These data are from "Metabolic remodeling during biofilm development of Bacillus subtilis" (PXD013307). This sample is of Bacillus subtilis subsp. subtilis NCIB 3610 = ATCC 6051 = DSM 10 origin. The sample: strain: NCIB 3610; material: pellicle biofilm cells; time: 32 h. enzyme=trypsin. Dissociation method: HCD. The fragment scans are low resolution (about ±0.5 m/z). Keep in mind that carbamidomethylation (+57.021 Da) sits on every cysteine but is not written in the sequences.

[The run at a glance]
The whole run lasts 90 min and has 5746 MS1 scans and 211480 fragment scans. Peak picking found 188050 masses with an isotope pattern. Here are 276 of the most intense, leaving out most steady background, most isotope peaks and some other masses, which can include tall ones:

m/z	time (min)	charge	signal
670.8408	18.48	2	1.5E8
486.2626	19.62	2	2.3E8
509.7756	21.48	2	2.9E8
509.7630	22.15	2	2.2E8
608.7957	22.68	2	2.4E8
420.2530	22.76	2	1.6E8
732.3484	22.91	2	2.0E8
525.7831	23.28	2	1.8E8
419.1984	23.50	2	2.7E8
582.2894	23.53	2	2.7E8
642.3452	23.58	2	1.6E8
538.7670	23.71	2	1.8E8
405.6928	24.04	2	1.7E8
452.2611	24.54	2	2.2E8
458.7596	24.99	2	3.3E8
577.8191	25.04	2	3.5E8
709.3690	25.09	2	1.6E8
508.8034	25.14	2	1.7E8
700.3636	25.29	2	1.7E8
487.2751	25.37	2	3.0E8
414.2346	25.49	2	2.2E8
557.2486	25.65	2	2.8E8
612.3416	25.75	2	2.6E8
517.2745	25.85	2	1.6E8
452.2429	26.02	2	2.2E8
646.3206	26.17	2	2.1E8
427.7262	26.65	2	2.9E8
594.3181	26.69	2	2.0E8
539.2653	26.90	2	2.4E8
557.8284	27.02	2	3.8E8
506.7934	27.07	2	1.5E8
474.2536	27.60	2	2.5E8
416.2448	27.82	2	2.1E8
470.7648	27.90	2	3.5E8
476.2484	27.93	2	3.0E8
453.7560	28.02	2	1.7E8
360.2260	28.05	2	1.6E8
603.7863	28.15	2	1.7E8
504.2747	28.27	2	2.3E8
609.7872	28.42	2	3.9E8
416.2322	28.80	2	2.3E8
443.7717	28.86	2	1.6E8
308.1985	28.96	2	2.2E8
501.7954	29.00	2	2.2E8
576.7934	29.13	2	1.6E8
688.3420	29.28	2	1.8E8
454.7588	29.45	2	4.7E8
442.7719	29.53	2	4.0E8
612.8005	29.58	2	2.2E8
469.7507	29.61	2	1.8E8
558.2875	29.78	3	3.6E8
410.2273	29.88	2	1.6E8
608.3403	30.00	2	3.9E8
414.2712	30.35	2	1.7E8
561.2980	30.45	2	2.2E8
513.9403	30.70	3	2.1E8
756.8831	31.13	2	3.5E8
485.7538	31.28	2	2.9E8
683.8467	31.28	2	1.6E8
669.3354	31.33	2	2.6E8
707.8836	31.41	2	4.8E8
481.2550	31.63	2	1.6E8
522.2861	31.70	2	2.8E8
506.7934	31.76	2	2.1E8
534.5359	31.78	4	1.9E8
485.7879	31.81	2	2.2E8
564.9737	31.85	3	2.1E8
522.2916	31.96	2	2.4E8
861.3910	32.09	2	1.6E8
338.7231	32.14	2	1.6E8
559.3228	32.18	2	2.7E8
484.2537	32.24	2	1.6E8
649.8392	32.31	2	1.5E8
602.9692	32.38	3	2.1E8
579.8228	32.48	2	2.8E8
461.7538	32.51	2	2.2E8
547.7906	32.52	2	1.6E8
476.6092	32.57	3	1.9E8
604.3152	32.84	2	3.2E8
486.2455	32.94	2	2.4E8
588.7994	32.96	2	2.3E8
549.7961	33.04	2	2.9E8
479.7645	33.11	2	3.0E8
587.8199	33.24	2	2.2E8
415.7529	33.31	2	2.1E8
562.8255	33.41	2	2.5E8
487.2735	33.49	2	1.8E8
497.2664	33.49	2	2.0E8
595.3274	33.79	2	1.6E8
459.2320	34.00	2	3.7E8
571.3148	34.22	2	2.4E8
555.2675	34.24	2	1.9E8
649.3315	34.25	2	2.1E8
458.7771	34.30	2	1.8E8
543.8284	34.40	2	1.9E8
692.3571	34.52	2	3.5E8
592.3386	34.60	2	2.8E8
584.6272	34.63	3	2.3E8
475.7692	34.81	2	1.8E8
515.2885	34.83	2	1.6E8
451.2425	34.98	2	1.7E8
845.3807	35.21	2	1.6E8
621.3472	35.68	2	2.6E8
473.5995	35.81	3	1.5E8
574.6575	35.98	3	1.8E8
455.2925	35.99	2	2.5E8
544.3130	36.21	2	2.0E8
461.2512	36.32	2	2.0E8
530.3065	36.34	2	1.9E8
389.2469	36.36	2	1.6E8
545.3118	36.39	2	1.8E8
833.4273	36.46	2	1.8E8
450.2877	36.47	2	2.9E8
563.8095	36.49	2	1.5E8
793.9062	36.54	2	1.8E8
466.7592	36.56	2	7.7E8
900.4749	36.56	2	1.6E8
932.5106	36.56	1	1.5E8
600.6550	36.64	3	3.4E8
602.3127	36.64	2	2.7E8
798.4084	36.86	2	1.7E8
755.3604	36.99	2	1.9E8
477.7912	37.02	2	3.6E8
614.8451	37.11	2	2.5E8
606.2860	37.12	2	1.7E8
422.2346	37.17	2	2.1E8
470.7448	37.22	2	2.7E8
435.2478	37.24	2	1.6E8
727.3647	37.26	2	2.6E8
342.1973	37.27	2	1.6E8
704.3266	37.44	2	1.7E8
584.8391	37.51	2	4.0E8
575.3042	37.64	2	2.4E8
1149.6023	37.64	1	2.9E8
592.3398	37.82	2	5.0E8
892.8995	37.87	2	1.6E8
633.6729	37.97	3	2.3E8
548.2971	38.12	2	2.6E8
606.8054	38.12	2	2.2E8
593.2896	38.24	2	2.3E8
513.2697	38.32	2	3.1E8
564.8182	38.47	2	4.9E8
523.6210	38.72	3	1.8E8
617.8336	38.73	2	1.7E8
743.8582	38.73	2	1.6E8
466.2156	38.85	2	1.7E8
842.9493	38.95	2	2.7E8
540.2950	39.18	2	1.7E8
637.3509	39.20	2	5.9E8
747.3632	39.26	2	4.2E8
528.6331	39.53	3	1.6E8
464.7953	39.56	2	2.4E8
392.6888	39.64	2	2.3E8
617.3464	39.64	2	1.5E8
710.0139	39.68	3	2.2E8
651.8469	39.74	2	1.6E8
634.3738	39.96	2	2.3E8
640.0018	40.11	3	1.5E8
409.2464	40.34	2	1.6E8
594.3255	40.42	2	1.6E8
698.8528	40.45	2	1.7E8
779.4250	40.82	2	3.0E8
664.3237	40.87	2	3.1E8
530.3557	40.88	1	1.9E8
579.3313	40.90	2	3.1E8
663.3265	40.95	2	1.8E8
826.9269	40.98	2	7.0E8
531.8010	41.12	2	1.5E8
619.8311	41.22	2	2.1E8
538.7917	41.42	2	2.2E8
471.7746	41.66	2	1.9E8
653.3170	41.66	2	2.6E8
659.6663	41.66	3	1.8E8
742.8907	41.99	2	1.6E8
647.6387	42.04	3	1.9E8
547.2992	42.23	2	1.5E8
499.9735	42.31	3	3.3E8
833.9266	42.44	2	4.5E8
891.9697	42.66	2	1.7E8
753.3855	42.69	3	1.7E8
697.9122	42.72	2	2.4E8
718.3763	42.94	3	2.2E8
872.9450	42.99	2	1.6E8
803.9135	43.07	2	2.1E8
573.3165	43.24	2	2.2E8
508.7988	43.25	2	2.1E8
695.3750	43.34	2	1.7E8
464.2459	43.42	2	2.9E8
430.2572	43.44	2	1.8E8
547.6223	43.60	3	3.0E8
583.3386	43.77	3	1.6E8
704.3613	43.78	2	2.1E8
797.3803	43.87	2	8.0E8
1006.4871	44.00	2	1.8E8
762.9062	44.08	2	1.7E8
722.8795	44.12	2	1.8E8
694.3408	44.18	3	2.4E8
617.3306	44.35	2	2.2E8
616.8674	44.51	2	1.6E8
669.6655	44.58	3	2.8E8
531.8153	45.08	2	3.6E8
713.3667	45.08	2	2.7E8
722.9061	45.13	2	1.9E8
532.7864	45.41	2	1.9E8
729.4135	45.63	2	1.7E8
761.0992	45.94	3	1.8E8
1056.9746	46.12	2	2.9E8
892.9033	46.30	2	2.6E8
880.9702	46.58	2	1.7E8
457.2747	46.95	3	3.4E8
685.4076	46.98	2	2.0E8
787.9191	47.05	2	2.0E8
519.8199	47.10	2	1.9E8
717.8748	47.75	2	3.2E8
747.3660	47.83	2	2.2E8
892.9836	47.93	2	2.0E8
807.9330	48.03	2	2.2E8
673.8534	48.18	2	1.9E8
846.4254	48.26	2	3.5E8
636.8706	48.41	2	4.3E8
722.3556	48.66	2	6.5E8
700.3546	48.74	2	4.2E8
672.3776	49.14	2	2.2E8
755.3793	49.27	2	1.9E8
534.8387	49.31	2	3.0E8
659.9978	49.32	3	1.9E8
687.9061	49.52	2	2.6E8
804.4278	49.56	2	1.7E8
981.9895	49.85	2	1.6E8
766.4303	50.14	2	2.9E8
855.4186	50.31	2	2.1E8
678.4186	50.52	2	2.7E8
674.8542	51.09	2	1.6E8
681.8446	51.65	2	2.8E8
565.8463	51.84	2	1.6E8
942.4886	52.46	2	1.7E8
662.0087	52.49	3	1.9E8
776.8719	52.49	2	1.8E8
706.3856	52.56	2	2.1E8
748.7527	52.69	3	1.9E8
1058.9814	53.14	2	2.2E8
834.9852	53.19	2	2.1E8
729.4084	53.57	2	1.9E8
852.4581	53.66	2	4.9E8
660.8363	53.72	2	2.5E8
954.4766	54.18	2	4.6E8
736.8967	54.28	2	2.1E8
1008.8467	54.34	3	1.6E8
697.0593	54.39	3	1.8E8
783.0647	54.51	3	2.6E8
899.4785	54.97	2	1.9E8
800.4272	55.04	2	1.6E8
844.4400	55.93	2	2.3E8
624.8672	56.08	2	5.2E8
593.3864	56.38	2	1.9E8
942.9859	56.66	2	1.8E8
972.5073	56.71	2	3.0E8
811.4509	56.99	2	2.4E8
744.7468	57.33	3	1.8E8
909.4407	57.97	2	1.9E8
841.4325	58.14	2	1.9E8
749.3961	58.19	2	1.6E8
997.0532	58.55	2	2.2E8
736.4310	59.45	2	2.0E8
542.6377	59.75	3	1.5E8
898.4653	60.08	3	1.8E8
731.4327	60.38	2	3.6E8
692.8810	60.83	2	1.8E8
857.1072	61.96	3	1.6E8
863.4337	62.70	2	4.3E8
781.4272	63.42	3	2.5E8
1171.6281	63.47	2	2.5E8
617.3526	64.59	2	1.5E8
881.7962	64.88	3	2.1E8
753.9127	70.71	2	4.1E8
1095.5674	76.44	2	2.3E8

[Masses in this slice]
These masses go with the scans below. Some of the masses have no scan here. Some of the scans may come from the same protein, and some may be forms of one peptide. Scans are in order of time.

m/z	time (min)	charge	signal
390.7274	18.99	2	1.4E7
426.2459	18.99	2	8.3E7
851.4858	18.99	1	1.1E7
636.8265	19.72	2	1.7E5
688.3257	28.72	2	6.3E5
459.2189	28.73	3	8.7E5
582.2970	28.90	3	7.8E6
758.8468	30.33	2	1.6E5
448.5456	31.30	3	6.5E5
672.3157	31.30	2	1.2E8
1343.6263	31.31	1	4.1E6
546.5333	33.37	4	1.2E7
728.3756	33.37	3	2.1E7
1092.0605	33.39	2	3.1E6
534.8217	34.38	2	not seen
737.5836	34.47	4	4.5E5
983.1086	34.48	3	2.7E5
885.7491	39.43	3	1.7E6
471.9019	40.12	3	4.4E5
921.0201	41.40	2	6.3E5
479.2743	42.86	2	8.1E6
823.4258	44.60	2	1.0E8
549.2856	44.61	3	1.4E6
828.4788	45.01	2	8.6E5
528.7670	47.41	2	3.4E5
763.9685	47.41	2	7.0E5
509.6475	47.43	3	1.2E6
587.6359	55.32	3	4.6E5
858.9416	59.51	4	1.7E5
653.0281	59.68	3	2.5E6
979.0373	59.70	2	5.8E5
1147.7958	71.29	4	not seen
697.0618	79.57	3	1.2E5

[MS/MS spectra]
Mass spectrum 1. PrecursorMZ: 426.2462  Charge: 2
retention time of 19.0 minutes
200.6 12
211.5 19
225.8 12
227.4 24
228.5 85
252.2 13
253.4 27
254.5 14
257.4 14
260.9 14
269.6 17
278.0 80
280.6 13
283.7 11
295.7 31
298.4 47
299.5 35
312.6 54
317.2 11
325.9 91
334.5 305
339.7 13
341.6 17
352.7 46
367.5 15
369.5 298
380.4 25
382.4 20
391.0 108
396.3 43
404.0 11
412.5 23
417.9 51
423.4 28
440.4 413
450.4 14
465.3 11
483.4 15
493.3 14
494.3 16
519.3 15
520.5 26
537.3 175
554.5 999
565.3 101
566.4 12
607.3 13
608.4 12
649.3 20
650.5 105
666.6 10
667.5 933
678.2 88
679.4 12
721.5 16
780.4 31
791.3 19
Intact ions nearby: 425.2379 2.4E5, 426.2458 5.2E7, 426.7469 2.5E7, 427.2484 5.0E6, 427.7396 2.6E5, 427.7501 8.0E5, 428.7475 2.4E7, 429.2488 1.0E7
Matched peaks: 278.0 y(5)++ | 298.4 b(3) | 334.5 y(6)++ | 369.5 y(3) | 391.0 y(7)++ | 412.5 b(4) | 423.4 y(4)-NH3 | 440.4 y(4) | 554.5 y(5) | 650.5 y(6)-NH3 | 667.5 y(6)
Proposed sequence: ALINAGHR, 0.99
From: Dihydrolipoyl dehydrogenase (pdhD, P21880)

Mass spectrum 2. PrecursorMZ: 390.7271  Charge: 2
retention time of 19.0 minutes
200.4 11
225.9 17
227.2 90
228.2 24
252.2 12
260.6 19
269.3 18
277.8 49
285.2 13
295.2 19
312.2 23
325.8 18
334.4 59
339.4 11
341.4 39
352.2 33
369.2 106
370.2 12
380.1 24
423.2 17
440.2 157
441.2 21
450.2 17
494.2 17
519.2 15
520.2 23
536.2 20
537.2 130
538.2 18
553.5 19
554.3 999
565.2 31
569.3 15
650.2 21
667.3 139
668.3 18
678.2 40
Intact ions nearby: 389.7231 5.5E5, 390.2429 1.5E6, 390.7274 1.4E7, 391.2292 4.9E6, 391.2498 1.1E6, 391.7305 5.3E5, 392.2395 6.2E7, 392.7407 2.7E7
Relative to scan 1, this peptide measures about 71.04 Da lighter. The two peak together, so the shorter may have broken off the longer in the ion source. Shared peaks include that scan's y(3), y(4), y(5), y(5)++, y(6) and y(6)++. Shifted by that mass: scan 1's b(3) to 227.2 (b(2) here), b(4) to 341.4 (b(3) here).
Matched peaks: 227.2 b(2) | 277.8 y(5)++ | 312.2 y(2) | 334.4 y(6)++ | 341.4 b(3) | 352.2 y(3)-NH3 | 369.2 y(3) | 370.2 y(3) M+1 | 440.2 y(4) | 441.2 y(4) M+1 | 537.2 y(5)-NH3 | 538.2 y(5)-NH3 M+1 | 554.3 y(5) | 667.3 y(6) | 668.3 y(6) M+1
Proposed sequence: LINAGHR, 0.99
From: Dihydrolipoyl dehydrogenase (pdhD, P21880)

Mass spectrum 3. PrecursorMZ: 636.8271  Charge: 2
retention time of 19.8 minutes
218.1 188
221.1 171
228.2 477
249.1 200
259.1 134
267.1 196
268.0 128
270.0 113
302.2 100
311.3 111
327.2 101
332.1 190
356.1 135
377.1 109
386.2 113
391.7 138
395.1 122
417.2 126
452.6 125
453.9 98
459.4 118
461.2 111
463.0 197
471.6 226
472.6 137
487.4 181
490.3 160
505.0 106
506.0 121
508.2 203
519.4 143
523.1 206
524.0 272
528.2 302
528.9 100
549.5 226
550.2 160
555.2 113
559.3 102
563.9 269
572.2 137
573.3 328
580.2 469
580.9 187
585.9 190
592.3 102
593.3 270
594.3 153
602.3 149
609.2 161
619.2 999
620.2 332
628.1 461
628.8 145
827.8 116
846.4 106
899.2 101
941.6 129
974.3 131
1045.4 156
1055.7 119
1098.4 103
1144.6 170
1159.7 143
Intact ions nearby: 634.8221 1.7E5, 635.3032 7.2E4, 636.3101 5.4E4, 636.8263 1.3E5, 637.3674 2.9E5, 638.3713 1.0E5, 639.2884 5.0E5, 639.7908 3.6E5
Matched peaks: 218.1 y(2) | 228.2 b(2) | 332.1 y(3) | 356.1 b(4) | 459.4 y(7)++ | 461.2 y(4) | 528.2 b(9)++ | 580.2 y(10)++ | 628.1 parent-H2O++ | 941.6 b(8) | 974.3 y(8) | 1045.4 y(9)
Proposed sequence: INAGHRYENAK, 0.99
From: Dihydrolipoyl dehydrogenase (pdhD, P21880)

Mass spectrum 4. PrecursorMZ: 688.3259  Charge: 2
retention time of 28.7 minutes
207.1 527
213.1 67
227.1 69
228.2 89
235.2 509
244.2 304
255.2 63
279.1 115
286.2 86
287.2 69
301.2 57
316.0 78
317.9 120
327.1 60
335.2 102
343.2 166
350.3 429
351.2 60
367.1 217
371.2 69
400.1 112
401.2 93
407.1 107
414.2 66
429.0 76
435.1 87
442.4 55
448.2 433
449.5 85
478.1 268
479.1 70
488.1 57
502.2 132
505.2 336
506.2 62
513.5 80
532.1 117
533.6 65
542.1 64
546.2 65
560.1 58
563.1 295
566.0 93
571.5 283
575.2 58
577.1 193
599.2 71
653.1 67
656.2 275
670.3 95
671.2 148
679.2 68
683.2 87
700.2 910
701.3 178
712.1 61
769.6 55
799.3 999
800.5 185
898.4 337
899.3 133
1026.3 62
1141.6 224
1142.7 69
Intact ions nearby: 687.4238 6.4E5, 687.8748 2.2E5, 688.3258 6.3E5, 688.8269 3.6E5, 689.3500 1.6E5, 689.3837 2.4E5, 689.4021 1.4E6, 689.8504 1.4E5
Matched peaks: 207.1 a(2) | 235.2 b(2) | 317.9 y(2)-NH3 | 335.2 y(2) | 350.3 b(3) or y(5)++ | 400.1 y(6)++ | 407.1 b(7)++ | 448.2 y(3) | 478.1 b(4) | 479.1 b(4) M+1 | 546.2 y(4)-NH3 | 560.1 b(5)-NH3 | 563.1 y(4) | 571.5 y(9)++ | 577.1 b(5) | 679.2 parent-H2O++ | 683.2 y(5)-NH3 | 700.2 y(5) | 701.3 y(5) M+1 | 799.3 y(6) | 800.5 y(6) M+1 | 898.4 y(7) | 899.3 y(7) M+1 | 1026.3 y(8) | 1141.6 y(9) | 1142.7 y(9) M+1
Proposed sequence: AYDQVVHDICR, 0.99
From: 1-deoxy-D-xylulose-5-phosphate synthase (dxs, P54523)

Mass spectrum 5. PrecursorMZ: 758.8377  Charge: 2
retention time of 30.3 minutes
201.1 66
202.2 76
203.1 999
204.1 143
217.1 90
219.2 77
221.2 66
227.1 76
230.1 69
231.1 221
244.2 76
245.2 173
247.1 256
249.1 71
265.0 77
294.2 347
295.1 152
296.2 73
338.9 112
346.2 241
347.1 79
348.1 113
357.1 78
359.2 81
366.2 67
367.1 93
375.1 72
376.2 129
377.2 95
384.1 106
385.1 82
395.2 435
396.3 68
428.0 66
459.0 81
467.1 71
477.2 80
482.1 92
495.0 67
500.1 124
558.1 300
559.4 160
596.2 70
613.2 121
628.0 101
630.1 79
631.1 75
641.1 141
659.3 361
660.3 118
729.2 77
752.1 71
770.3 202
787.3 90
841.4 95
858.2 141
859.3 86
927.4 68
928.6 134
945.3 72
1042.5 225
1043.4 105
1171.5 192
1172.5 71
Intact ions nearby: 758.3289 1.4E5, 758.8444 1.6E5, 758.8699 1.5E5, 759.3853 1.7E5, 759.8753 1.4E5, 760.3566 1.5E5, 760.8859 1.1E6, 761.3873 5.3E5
Matched peaks: 203.1 a(2) | 231.1 b(2) | 294.2 y(2) | 346.2 b(3) | 395.2 y(3) | 396.3 y(3) M+1 | 558.1 y(4) | 659.3 b(6) or y(5) | 787.3 y(6) | 841.4 y(7)-NH3 | 858.2 b(8) | 859.3 b(8) M+1 | 927.4 y(8)-H2O | 945.3 y(8) | 1042.5 y(9) | 1043.4 y(9) M+1 | 1171.5 y(10) | 1172.5 y(10) M+1
Proposed sequence: VMDEN(-nh3)SAQTYTFK, 0.45; alternatively VMDENSAQ(-nh3)TYTFK, 0.30
The fragments leave the site open.
From: Dihydrolipoyl dehydrogenase (pdhD, P21880), if the peptide is right

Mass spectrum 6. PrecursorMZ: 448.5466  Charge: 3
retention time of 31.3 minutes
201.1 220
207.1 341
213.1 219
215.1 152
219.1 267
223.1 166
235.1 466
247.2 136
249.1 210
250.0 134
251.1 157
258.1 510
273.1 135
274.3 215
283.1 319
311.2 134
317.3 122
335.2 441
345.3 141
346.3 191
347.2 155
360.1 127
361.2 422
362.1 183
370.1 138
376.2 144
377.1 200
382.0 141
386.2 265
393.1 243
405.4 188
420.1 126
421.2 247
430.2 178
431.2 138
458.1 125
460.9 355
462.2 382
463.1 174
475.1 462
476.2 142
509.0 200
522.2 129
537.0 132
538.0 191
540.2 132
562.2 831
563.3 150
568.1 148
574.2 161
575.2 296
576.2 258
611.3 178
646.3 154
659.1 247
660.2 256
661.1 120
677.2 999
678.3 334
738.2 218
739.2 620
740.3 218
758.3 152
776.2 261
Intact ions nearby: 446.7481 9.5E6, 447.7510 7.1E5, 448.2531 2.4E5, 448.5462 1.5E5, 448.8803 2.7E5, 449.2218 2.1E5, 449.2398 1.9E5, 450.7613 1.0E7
Matched peaks: 258.1 b(3) | 274.3 y(2) | 361.2 y(3) | 421.2 b(4) | 462.2 y(8)++ | 475.1 y(4) | 476.2 y(4) M+1 | 562.2 y(5) | 563.3 y(5) M+1 | 568.1 b(5) | 677.2 y(6) | 678.3 y(6) M+1 | 776.2 y(7)
Proposed sequence: GEAYFVDSNSVR, 0.99
From: Dihydrolipoyl dehydrogenase (pdhD, P21880)

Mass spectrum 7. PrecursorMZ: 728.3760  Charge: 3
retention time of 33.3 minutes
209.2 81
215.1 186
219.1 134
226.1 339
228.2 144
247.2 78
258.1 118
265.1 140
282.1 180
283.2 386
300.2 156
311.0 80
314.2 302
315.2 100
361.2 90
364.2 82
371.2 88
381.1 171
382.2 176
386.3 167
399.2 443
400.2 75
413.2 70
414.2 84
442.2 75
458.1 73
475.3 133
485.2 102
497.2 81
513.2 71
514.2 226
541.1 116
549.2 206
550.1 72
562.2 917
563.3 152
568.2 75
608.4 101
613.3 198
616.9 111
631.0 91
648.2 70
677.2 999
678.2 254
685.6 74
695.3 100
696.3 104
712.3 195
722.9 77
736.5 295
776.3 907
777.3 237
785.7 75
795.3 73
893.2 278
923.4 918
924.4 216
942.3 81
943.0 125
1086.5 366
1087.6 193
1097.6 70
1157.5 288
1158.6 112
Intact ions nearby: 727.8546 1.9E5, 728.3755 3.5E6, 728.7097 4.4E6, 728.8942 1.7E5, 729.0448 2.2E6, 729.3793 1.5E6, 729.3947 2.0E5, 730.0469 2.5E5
Relative to scan 6, this peptide measures about 839.49 Da heavier. The peaks in common include scan 6's y(3), y(4), y(5), y(6) and y(7). Shifted by that mass: that scan's b(3) to 1097.6 (b(11) here).
Matched peaks: 258.1 b(5)++ | 282.1 b(3)-H2O | 283.2 b(3)-NH3 | 300.2 b(3) | 361.2 y(3) | 371.2 a(4) | 381.1 b(4)-H2O | 382.2 b(4)-NH3 | 399.2 b(4) | 400.2 b(4) M+1 | 458.1 y(4)-NH3 | 475.3 y(4) | 497.2 b(5)-NH3 | 514.2 b(5) | 549.2 b(11)++ | 562.2 y(5) | 563.3 y(5) M+1 | 613.3 b(6) | 631.0 b(12)++ | 677.2 y(6) | 678.2 y(6) M+1 | 695.3 b(7)-NH3 or b(13)-H2O++ | 712.3 b(7) | 736.5 y(13)++ | 776.3 y(7) | 777.3 y(7) M+1 | 785.7 y(14)++ | 893.2 y(16)++ | 923.4 y(8) | 924.4 y(8) M+1 | 943.0 y(17)++ | 1086.5 y(9) | 1087.6 y(9) M+1 | 1097.6 b(11) | 1157.5 y(10) | 1158.6 y(10) M+1
Proposed sequence: GNKVDVVKGEAYFVDSNSVR, 0.99
From: Dihydrolipoyl dehydrogenase (pdhD, P21880)

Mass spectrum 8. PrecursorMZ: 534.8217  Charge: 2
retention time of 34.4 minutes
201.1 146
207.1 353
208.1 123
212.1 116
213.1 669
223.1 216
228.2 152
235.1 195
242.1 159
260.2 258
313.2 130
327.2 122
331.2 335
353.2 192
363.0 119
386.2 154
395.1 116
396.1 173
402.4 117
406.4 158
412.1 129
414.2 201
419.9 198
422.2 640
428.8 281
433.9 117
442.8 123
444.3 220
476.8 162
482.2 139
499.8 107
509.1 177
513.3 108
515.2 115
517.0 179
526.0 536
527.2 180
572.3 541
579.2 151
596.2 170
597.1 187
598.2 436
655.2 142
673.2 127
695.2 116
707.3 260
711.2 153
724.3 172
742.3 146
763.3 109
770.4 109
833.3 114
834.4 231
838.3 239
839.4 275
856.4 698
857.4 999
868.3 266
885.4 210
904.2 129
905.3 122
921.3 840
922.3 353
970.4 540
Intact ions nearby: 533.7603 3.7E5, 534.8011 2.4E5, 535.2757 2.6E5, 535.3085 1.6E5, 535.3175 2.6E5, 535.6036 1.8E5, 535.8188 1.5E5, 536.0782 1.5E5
Matched peaks: 213.1 b(2) | 242.1 y(2)-H2O | 260.2 y(2) | 313.2 y(3)-H2O | 327.2 b(3) | 331.2 y(3) | 386.2 a(4) | 396.1 b(4)-H2O | 414.2 b(4) | 428.8 y(9)++ | 444.3 y(4) | 515.2 y(5) | 526.0 parent-H2O++ | 572.3 y(6) | 655.2 y(7) | 742.3 y(8) | 856.4 y(9)
Proposed sequence: VLNST(-h2o)GALALK, 0.65; alternatively VLNS(-h2o)TGALALK, 0.25
The fragments leave the site open.
From: Dihydrolipoyl dehydrogenase (pdhD, P21880)

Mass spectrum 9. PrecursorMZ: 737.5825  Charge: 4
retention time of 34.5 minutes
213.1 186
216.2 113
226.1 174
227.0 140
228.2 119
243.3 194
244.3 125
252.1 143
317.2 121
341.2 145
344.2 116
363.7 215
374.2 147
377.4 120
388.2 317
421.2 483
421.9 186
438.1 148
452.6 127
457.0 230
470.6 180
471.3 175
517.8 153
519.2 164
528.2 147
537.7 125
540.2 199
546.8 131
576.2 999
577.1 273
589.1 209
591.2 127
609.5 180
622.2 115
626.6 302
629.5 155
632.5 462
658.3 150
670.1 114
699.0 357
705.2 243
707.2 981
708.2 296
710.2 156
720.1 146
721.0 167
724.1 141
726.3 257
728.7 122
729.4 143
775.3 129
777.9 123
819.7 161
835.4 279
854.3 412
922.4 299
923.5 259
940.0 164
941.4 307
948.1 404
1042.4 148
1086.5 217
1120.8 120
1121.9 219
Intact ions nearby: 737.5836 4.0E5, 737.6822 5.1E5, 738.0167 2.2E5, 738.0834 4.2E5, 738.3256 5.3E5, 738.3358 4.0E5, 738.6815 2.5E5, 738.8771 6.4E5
Matched peaks: 226.1 b(2)-H2O | 317.2 y(3) | 363.7 b(6)++ | 388.2 y(4) | 421.2 b(7)++ | 519.2 y(5) | 576.2 y(6) | 577.1 y(6) M+1 | 707.2 y(7) or b(12)++ | 726.3 b(6) | 835.4 y(9) | 922.4 y(10) | 948.1 b(17)-H2O++
Proposed sequence: RSESEHDVWETGHSSTSLSGAMGMAAAR, 0.99
From: 1-deoxy-D-xylulose-5-phosphate synthase (dxs, P54523)

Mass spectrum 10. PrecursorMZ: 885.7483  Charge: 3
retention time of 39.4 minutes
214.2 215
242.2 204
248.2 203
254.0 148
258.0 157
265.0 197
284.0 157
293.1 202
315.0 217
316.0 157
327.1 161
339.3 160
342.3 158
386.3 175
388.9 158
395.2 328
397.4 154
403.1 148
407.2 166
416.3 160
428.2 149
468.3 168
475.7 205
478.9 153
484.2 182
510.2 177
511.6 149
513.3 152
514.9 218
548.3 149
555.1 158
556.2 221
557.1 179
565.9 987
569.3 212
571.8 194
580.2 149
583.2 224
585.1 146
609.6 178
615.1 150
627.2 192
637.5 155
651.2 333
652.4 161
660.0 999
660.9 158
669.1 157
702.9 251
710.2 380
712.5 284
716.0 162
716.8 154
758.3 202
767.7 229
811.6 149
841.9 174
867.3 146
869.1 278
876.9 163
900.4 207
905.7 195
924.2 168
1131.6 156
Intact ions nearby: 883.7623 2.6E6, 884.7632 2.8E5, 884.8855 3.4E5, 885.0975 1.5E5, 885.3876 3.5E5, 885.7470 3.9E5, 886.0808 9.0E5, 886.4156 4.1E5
Matched peaks: 248.2 y(2) | 293.1 b(2) | 395.2 y(3) | 407.2 b(6)++ or b(3) | 510.2 y(4) | 565.9 b(9)++ | 651.2 b(11)-H2O++ or b(11)-NH3++ | 660.0 b(11)++ | 710.2 y(6) | 867.3 b(15)++ | 900.4 b(7) | 924.2 b(16)++
Proposed sequence: YENAK(but)HSDDMGITAENVTVDFTK, 0.55
From: Dihydrolipoyl dehydrogenase (pdhD, P21880), if the peptide is right

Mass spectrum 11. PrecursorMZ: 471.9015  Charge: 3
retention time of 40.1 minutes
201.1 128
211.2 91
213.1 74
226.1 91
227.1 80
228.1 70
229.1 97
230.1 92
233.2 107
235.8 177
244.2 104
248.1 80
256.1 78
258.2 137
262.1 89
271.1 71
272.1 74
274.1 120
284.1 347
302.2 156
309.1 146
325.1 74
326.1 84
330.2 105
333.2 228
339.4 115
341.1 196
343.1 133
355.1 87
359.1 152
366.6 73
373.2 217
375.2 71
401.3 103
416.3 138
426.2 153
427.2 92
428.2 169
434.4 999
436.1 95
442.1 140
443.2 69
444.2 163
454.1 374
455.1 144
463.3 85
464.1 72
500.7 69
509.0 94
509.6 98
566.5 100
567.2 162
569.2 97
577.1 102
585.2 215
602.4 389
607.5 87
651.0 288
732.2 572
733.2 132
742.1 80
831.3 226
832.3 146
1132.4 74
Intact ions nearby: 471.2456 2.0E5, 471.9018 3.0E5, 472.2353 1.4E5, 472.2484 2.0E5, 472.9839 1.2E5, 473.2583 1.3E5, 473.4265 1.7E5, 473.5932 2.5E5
Matched peaks: 211.2 b(2) | 235.8 y(4)++ | 262.1 y(2) | 333.2 y(3) | 366.6 y(6)++ | 416.3 y(7)++ | 434.4 y(11)+++ | 509.6 y(8)++ | 567.2 y(5)-H2O or y(9)++ | 577.1 b(10)++ | 585.2 y(5) | 602.4 y(10)++ | 651.0 y(11)++ | 732.2 y(6) | 733.2 y(6) M+1 | 831.3 y(7) | 832.3 y(7) M+1 | 1132.4 y(9)
Proposed sequence: IPADWVFDHASR, 0.99
From: Endospore coat-associated protein YutH (yutH, O32123)

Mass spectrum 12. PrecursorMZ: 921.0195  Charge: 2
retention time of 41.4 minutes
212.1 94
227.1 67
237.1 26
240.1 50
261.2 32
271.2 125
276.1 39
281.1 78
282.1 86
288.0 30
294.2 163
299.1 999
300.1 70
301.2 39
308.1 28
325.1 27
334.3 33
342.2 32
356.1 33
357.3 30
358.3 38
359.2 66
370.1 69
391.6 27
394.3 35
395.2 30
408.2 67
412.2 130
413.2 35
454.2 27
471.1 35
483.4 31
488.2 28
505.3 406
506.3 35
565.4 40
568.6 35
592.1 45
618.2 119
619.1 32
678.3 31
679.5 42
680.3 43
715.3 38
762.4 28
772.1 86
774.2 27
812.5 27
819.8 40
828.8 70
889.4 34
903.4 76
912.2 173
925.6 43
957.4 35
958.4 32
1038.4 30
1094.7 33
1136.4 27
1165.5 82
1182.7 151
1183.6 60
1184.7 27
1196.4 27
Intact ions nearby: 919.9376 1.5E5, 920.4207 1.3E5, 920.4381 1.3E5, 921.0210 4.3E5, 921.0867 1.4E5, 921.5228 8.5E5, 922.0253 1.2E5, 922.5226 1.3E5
Matched peaks: 271.2 a(3) | 276.1 y(2)-H2O | 281.1 b(3)-H2O | 282.1 b(3)-NH3 | 294.2 y(2) | 299.1 b(3) | 394.3 b(4)-H2O | 408.2 y(3) | 412.2 b(4) | 413.2 b(4) M+1 | 483.4 b(5) | 488.2 y(4)-NH3 | 505.3 y(4) | 506.3 y(4) M+1 | 618.2 y(5) | 619.1 y(5) M+1 | 715.3 y(13)++ | 772.1 y(14)++ | 912.2 parent-H2O++ | 957.4 y(8) | 1094.7 b(11) | 1182.7 y(10)-H2O
Proposed sequence: NAIIATGSRPIELPNFK, 0.99
From: Dihydrolipoyl dehydrogenase (pdhD, P21880)

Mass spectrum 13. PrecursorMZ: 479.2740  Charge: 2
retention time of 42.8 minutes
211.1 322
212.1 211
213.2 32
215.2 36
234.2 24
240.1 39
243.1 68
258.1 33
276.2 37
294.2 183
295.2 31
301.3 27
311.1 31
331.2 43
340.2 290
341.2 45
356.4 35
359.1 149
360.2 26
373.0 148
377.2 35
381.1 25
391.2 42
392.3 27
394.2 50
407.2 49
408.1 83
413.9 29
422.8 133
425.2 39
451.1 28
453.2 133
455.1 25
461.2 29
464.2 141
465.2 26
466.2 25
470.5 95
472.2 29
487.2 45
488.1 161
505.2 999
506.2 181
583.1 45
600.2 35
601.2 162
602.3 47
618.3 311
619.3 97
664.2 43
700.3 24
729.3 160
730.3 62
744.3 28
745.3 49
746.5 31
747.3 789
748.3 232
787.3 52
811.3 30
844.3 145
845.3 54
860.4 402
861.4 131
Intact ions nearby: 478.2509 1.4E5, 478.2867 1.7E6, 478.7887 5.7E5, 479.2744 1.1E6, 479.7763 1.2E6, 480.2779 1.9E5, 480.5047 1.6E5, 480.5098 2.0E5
Relative to scan 12, this peptide measures about 883.49 Da lighter. Shared peaks include scan 12's y(2), y(3), y(4) and y(5). Shifted by that mass: that scan's b(11) to 211.1 (b(2) here).
Matched peaks: 211.1 b(2) | 276.2 y(2)-H2O | 294.2 y(2) | 340.2 b(3) | 391.2 y(3)-NH3 | 408.1 y(3) | 425.2 a(4) | 453.2 b(4) | 470.5 parent-H2O++ | 487.2 y(4)-H2O | 488.1 y(4)-NH3 | 505.2 y(4) | 506.2 y(4) M+1 | 601.2 y(5)-NH3 | 602.3 y(5)-NH3 M+1 | 618.3 y(5) | 619.3 y(5) M+1 | 664.2 b(6) | 729.3 y(6)-H2O | 747.3 y(6) | 748.3 y(6) M+1 | 811.3 b(7) | 860.4 y(7) | 861.4 y(7) M+1
Proposed sequence: PIELPNFK, 0.99
From: Dihydrolipoyl dehydrogenase (pdhD, P21880)

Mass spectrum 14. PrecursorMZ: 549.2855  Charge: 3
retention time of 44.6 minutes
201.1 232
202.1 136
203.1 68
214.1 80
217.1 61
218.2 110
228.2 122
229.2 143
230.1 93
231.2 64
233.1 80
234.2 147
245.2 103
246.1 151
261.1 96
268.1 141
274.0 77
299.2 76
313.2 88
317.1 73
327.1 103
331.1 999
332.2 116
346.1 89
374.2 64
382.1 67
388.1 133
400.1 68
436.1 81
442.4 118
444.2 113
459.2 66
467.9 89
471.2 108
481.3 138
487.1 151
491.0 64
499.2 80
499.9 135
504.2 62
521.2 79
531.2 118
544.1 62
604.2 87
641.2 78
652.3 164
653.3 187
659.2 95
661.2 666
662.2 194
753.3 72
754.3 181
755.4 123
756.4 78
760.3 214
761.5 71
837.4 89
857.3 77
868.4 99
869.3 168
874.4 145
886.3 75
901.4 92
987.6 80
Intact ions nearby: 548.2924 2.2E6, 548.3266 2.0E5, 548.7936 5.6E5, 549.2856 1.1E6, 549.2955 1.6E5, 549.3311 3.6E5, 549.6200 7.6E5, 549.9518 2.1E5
Matched peaks: 217.1 y(2)-NH3 | 234.2 y(2) | 268.1 b(3)-H2O | 331.1 y(3) | 382.1 b(5)-H2O | 400.1 b(5) | 444.2 y(4) | 471.2 a(6) | 481.3 b(6)-H2O | 499.2 b(6) | 604.2 y(5) | 641.2 b(7)-H2O | 652.3 y(12)++ | 659.2 b(7) | 661.2 y(6) | 662.2 y(6) M+1 | 754.3 b(8)-H2O | 760.3 y(7) | 761.5 y(7) M+1 | 857.3 y(8)-NH3 | 868.4 b(9)-H2O | 874.4 y(8) | 886.3 b(9) | 987.6 y(9)
Proposed sequence: ATLGGVCLNVGCIPSK, 0.99
From: Dihydrolipoyl dehydrogenase (pdhD, P21880)

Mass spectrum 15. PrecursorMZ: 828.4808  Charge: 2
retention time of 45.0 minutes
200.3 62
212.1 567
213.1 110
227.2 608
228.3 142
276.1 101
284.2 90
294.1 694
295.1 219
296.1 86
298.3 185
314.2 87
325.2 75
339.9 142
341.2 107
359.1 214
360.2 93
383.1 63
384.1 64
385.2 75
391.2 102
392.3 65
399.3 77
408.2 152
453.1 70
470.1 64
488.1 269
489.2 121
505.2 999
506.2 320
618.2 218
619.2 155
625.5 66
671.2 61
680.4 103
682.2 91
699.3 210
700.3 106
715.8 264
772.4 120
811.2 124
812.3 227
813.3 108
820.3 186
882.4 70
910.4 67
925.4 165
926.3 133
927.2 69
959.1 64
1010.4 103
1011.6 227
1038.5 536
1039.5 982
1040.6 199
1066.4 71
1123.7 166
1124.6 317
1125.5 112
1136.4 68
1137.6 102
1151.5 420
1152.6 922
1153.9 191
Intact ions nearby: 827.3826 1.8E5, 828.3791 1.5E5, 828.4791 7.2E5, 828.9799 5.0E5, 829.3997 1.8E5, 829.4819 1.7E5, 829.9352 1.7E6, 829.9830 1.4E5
Against scan 12, this peptide measures about 185.08 Da lighter. Shared peaks include that scan's y(2), y(3), y(4) and y(5). Moved by the same mass: scan 12's b(4) to 227.2 (b(2) here), b(5) to 298.3 (b(3) here).
Matched peaks: 227.2 b(2) | 276.1 y(2)-H2O | 294.1 y(2) | 298.3 b(3) | 391.2 y(3)-NH3 | 399.3 b(4) | 408.2 y(3) | 488.1 y(4)-NH3 | 489.2 y(4)-NH3 M+1 | 505.2 y(4) | 506.2 y(4) M+1 | 618.2 y(5) | 699.3 b(7) | 700.3 b(7) M+1 | 1038.5 b(10) | 1151.5 b(11)
Proposed sequence: IIATGSRPIELPNFK, 0.99
From: Dihydrolipoyl dehydrogenase (pdhD, P21880)

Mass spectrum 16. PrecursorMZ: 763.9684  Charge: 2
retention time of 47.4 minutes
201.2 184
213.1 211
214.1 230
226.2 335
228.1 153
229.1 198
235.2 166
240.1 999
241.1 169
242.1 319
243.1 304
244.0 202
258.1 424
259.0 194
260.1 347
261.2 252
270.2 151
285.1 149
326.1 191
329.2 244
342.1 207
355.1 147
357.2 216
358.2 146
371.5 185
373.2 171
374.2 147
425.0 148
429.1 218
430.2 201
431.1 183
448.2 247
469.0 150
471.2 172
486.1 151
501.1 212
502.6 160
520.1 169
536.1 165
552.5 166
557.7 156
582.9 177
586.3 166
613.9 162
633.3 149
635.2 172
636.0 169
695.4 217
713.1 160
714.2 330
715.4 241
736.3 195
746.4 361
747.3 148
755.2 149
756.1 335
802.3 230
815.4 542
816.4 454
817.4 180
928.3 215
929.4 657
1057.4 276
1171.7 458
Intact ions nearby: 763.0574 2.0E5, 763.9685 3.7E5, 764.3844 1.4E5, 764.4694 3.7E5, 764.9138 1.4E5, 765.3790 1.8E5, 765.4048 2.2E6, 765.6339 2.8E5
Matched peaks: 240.1 b(3)-H2O | 242.1 y(2)-H2O | 258.1 b(3) | 260.1 y(2) | 329.2 a(4) | 355.1 y(3)-H2O | 357.2 b(4) | 373.2 y(3) | 471.2 b(5) | 501.1 y(5) | 695.4 b(7)-NH3 | 714.2 y(8) | 815.4 y(9) | 928.3 y(10)
Proposed sequence: ASVVNKLTGGVAGLLK, 0.99
From: Dihydrolipoyl dehydrogenase (pdhD, P21880)

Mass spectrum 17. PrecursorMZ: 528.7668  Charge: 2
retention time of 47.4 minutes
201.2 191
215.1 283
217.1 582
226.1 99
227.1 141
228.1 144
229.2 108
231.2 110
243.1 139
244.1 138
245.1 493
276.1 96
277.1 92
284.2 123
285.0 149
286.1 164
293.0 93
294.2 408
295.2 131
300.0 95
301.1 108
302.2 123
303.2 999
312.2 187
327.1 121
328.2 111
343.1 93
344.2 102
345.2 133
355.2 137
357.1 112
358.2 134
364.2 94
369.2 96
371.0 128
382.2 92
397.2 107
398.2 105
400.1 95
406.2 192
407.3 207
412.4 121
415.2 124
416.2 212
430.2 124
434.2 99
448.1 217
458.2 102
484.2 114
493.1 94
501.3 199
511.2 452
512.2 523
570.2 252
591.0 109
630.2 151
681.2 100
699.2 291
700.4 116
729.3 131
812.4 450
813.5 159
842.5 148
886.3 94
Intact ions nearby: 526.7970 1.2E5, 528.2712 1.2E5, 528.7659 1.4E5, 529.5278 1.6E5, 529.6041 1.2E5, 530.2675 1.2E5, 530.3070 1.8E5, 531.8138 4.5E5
Matched peaks: 217.1 a(2) | 227.1 b(2)-H2O | 245.1 b(2) | 276.1 y(2)-H2O | 294.2 y(2) | 358.2 b(3) | 407.3 y(3) | 570.2 y(4) | 699.2 y(5) | 700.4 y(5) M+1 | 812.4 y(6) | 813.5 y(6) M+1
Proposed sequence: DELEYLFK, 0.99
From: 1-deoxy-D-xylulose-5-phosphate synthase (dxs, P54523)

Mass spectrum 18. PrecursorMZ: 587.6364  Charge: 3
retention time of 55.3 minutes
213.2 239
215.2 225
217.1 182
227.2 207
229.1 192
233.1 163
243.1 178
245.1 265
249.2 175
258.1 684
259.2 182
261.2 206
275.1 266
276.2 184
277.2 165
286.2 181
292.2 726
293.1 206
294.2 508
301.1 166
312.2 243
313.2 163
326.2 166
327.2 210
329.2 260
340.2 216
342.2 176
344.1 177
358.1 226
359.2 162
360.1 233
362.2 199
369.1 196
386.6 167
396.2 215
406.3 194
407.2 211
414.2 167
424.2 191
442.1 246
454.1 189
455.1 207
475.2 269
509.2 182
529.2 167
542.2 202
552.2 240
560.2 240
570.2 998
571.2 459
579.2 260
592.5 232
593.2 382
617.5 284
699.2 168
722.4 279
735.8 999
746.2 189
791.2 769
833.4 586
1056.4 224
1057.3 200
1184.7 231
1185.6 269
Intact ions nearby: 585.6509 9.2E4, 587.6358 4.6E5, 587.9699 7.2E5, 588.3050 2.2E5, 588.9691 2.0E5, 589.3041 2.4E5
Relative to scan 17, this peptide measures about 704.37 Da heavier. The peaks in common include that scan's y(2), y(3) and y(4).
Matched peaks: 275.1 b(2)-NH3 | 292.2 b(2) | 294.2 y(2) | 407.2 y(3) | 475.2 b(7)++ | 529.2 y(8)++ | 552.2 y(4)-H2O | 560.2 b(4)-NH3 | 570.2 y(4) | 571.2 y(4) M+1 | 593.2 y(9)++ | 735.8 y(11)++ | 1056.4 y(8) | 1184.7 y(9)
Proposed sequence: YQWVKDELEYLFK, 0.99
From: 1-deoxy-D-xylulose-5-phosphate synthase (dxs, P54523)

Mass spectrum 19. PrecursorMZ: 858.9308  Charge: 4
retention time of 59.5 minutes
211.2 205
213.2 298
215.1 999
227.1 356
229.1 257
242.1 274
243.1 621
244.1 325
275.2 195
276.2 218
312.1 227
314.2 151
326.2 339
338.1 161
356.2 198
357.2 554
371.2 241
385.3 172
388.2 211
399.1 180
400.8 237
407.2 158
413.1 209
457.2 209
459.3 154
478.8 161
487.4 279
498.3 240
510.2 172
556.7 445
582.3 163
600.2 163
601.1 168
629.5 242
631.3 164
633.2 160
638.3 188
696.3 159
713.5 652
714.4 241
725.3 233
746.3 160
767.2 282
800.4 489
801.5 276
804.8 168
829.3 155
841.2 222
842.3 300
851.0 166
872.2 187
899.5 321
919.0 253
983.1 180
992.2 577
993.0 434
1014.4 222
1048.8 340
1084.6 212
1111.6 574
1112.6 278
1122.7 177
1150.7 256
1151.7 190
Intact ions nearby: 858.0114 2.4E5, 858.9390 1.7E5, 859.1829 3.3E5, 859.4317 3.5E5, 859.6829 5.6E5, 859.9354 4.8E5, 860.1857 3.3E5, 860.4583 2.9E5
Matched peaks: no ion series assigned
Proposed sequence: no confident match

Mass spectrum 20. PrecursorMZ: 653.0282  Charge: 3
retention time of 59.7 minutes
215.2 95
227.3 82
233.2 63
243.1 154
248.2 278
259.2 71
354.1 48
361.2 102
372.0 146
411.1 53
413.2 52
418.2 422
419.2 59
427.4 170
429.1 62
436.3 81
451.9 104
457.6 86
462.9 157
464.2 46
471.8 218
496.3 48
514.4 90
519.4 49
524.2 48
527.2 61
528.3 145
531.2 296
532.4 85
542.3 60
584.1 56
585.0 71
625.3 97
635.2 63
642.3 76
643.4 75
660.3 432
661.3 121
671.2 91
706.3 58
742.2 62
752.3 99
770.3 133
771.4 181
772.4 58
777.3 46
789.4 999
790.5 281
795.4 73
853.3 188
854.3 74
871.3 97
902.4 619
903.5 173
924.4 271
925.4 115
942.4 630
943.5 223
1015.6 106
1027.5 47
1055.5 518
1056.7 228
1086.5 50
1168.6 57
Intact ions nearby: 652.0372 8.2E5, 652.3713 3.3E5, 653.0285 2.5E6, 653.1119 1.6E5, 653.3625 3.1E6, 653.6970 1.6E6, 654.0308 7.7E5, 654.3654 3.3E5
Matched peaks: 233.2 a(2) | 243.1 b(2)-H2O | 248.2 y(2) | 361.2 y(3) | 418.2 y(4) | 419.2 y(4) M+1 | 436.3 b(8)++ | 451.9 y(8)++ | 462.9 b(9)-H2O++ | 471.8 b(9)++ | 527.2 b(4) | 528.3 b(10)++ | 531.2 y(5) | 532.4 y(5) M+1 | 584.1 b(5) | 642.3 y(6)-H2O | 660.3 y(6) | 661.3 y(6) M+1 | 671.2 b(6) | 752.3 b(7)-H2O | 770.3 b(7) | 771.4 y(7)-H2O | 789.4 y(7) | 790.5 y(7) M+1 | 853.3 b(8)-H2O | 854.3 b(8)-H2O M+1 | 871.3 b(8) | 902.4 y(8) | 903.5 y(8) M+1 | 924.4 b(9)-H2O | 925.4 b(9)-H2O M+1 | 942.4 b(9) | 943.5 b(9) M+1 | 1015.6 y(9) | 1055.5 b(10) | 1056.7 b(10) M+1 | 1086.5 y(10) | 1168.6 b(11)
Proposed sequence: FIEHGSVTALLEEIGLTK, 0.99
From: 1-deoxy-D-xylulose-5-phosphate synthase (dxs, P54523)

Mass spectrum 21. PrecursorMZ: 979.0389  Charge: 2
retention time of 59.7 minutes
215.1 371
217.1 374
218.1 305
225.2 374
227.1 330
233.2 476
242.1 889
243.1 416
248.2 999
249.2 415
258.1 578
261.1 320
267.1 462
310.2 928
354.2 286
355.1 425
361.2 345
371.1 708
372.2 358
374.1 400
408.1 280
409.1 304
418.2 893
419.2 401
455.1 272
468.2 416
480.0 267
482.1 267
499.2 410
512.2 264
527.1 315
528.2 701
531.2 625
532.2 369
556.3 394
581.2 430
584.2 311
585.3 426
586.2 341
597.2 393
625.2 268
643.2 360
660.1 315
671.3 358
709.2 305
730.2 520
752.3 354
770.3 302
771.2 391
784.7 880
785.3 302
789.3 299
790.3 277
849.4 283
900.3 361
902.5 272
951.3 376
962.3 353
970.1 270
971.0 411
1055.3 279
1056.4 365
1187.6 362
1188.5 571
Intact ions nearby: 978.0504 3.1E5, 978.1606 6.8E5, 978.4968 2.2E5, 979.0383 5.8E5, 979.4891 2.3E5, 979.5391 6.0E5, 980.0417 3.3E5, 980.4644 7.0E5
The same neutral mass as scan 20, in a different charge state and at about the same time. Recurring here: that scan's b(10), y(2), y(3), y(4), y(5), y(6), y(7) and y(8).
Matched peaks: 233.2 a(2) | 248.2 y(2) | 261.1 b(2) | 361.2 y(3) | 418.2 y(4) | 527.1 b(4) | 531.2 y(5) | 584.2 b(5) | 660.1 y(6) | 671.3 b(6) | 752.3 b(7)-H2O | 770.3 b(7) | 784.7 y(15)++ | 789.3 y(7) | 849.4 y(16)++ | 902.5 y(8) | 970.1 parent-H2O++ | 1055.3 b(10) | 1187.6 y(11)
Proposed sequence: FIEHGSVTALLEEIGLTK, 0.99
From: 1-deoxy-D-xylulose-5-phosphate synthase (dxs, P54523)

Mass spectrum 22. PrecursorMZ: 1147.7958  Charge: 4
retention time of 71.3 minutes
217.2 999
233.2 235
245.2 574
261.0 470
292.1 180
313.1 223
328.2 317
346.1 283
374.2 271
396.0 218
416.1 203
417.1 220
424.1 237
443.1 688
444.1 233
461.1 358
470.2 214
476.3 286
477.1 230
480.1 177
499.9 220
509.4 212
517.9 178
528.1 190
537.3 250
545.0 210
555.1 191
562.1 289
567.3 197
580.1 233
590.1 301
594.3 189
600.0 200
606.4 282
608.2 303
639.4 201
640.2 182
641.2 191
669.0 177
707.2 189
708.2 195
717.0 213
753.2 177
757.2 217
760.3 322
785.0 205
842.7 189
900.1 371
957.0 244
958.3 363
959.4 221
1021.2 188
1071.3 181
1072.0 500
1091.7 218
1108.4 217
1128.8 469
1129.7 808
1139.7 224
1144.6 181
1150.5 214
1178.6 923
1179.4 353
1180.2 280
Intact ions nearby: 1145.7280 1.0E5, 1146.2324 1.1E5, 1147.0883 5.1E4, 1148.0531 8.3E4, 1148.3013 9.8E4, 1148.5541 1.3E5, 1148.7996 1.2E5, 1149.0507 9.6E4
Matched peaks: 217.2 a(2) | 245.2 b(2) | 346.1 a(3) | 374.2 b(3) | 443.1 b(4)-H2O | 444.1 b(4)-H2O M+1 | 461.1 b(4) | 537.3 y(9)++ | 590.1 b(5)-H2O | 600.0 y(4) | 608.2 b(5) | 753.2 y(20)+++ | 785.0 y(14)++ | 900.1 y(16)++ | 958.3 y(8) | 959.4 y(8) M+1 | 1021.2 y(18)++ | 1128.8 y(20)++ | 1144.6 y(10) or b(9) | 1178.6 y(21)++
Proposed sequence: MIESFPYYLGLSENAIQYLVDTELDDKPQAADSGTICHQR, 0.90
From: Endospore coat-associated protein YutH (yutH, O32123)

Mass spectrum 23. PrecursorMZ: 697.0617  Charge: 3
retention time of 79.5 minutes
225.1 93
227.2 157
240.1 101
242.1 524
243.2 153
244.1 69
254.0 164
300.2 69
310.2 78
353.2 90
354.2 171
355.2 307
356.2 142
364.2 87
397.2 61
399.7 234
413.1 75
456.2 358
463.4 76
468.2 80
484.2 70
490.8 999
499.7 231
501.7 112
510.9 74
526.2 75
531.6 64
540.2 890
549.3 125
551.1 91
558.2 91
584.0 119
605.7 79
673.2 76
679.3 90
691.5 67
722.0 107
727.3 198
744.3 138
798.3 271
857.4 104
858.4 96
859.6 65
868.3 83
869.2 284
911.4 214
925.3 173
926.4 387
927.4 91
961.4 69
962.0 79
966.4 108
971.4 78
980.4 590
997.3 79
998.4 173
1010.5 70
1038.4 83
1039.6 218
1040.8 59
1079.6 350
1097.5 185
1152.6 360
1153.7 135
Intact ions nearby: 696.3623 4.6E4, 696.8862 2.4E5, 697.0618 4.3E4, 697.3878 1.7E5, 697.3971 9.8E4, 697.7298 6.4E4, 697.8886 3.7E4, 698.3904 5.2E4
Matched peaks: 364.2 y(6)++ | 399.7 y(7)++ | 456.2 y(8)++ | 468.2 y(4)-H2O | 727.3 y(6) | 798.3 y(7) | 911.4 y(8) | 1039.6 y(10)
Proposed sequence: YSERVLNSTGALALKEIPK, 0.90
From: Dihydrolipoyl dehydrogenase (pdhD, P21880)

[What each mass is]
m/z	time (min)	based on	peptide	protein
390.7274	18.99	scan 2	LINAGHR	pdhD
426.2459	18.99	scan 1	ALINAGHR	pdhD
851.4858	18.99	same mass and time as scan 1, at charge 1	ALINAGHR	pdhD
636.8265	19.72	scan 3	INAGHRYENAK	pdhD
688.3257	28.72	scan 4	AYDQVVHDICR	dxs
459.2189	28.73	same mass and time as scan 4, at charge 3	AYDQVVHDICR	dxs
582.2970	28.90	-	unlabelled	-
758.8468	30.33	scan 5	VMDEN(-nh3)SAQTYTFK (only a guess)	pdhD, if the peptide is right
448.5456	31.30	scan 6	GEAYFVDSNSVR	pdhD
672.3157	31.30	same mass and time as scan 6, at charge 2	GEAYFVDSNSVR	pdhD
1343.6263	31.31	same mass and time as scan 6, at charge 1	GEAYFVDSNSVR	pdhD
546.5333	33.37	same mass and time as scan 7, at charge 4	GNKVDVVKGEAYFVDSNSVR	pdhD
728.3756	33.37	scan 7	GNKVDVVKGEAYFVDSNSVR	pdhD
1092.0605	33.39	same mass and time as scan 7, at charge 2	GNKVDVVKGEAYFVDSNSVR	pdhD
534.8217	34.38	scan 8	VLNST(-h2o)GALALK (site uncertain)	pdhD
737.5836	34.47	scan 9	RSESEHDVWETGHSSTSLSGAMGMAAAR	dxs
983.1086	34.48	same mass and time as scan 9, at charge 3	RSESEHDVWETGHSSTSLSGAMGMAAAR	dxs
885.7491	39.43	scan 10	YENAK(but)HSDDMGITAENVTVDFTK (uncertain)	pdhD, if the peptide is right
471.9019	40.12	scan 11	IPADWVFDHASR	yutH
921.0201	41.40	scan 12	NAIIATGSRPIELPNFK	pdhD
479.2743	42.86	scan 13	PIELPNFK	pdhD
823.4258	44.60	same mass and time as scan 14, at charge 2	ATLGGVCLNVGCIPSK	pdhD
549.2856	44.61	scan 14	ATLGGVCLNVGCIPSK	pdhD
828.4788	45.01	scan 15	IIATGSRPIELPNFK	pdhD
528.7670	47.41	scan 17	DELEYLFK	dxs
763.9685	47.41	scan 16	ASVVNKLTGGVAGLLK	pdhD
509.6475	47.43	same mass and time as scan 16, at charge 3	ASVVNKLTGGVAGLLK	pdhD
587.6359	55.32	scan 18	YQWVKDELEYLFK	dxs
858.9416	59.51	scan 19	unlabelled	-
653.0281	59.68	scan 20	FIEHGSVTALLEEIGLTK	dxs
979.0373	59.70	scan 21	FIEHGSVTALLEEIGLTK	dxs
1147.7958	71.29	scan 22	MIESFPYYLGLSENAIQYLVDTELDDKPQAADSGTICHQR	yutH
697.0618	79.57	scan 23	YSERVLNSTGALALKEIPK	pdhD

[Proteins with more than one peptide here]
- Scans 1, 2, 3, 6, 7, 8, 12, 13, 14, 15, 16 and 23: 12 peptides of Dihydrolipoyl dehydrogenase (pdhD, P21880). These scans cover residues 41-69, 93-128 and 142-177 of its 470 residues. Scans 5 and 10 may belong here too.
- Scans 4, 9, 17, 18, 20 and 21: 5 peptides of 1-deoxy-D-xylulose-5-phosphate synthase (dxs, P54523). These scans cover residues 102-129, 197-209, 396-406 and 595-612 of its 633 residues.
- Scans 11 and 22: 2 peptides of Endospore coat-associated protein YutH (yutH, O32123). These scans cover residues 159-198 and 212-223 of its 339 residues.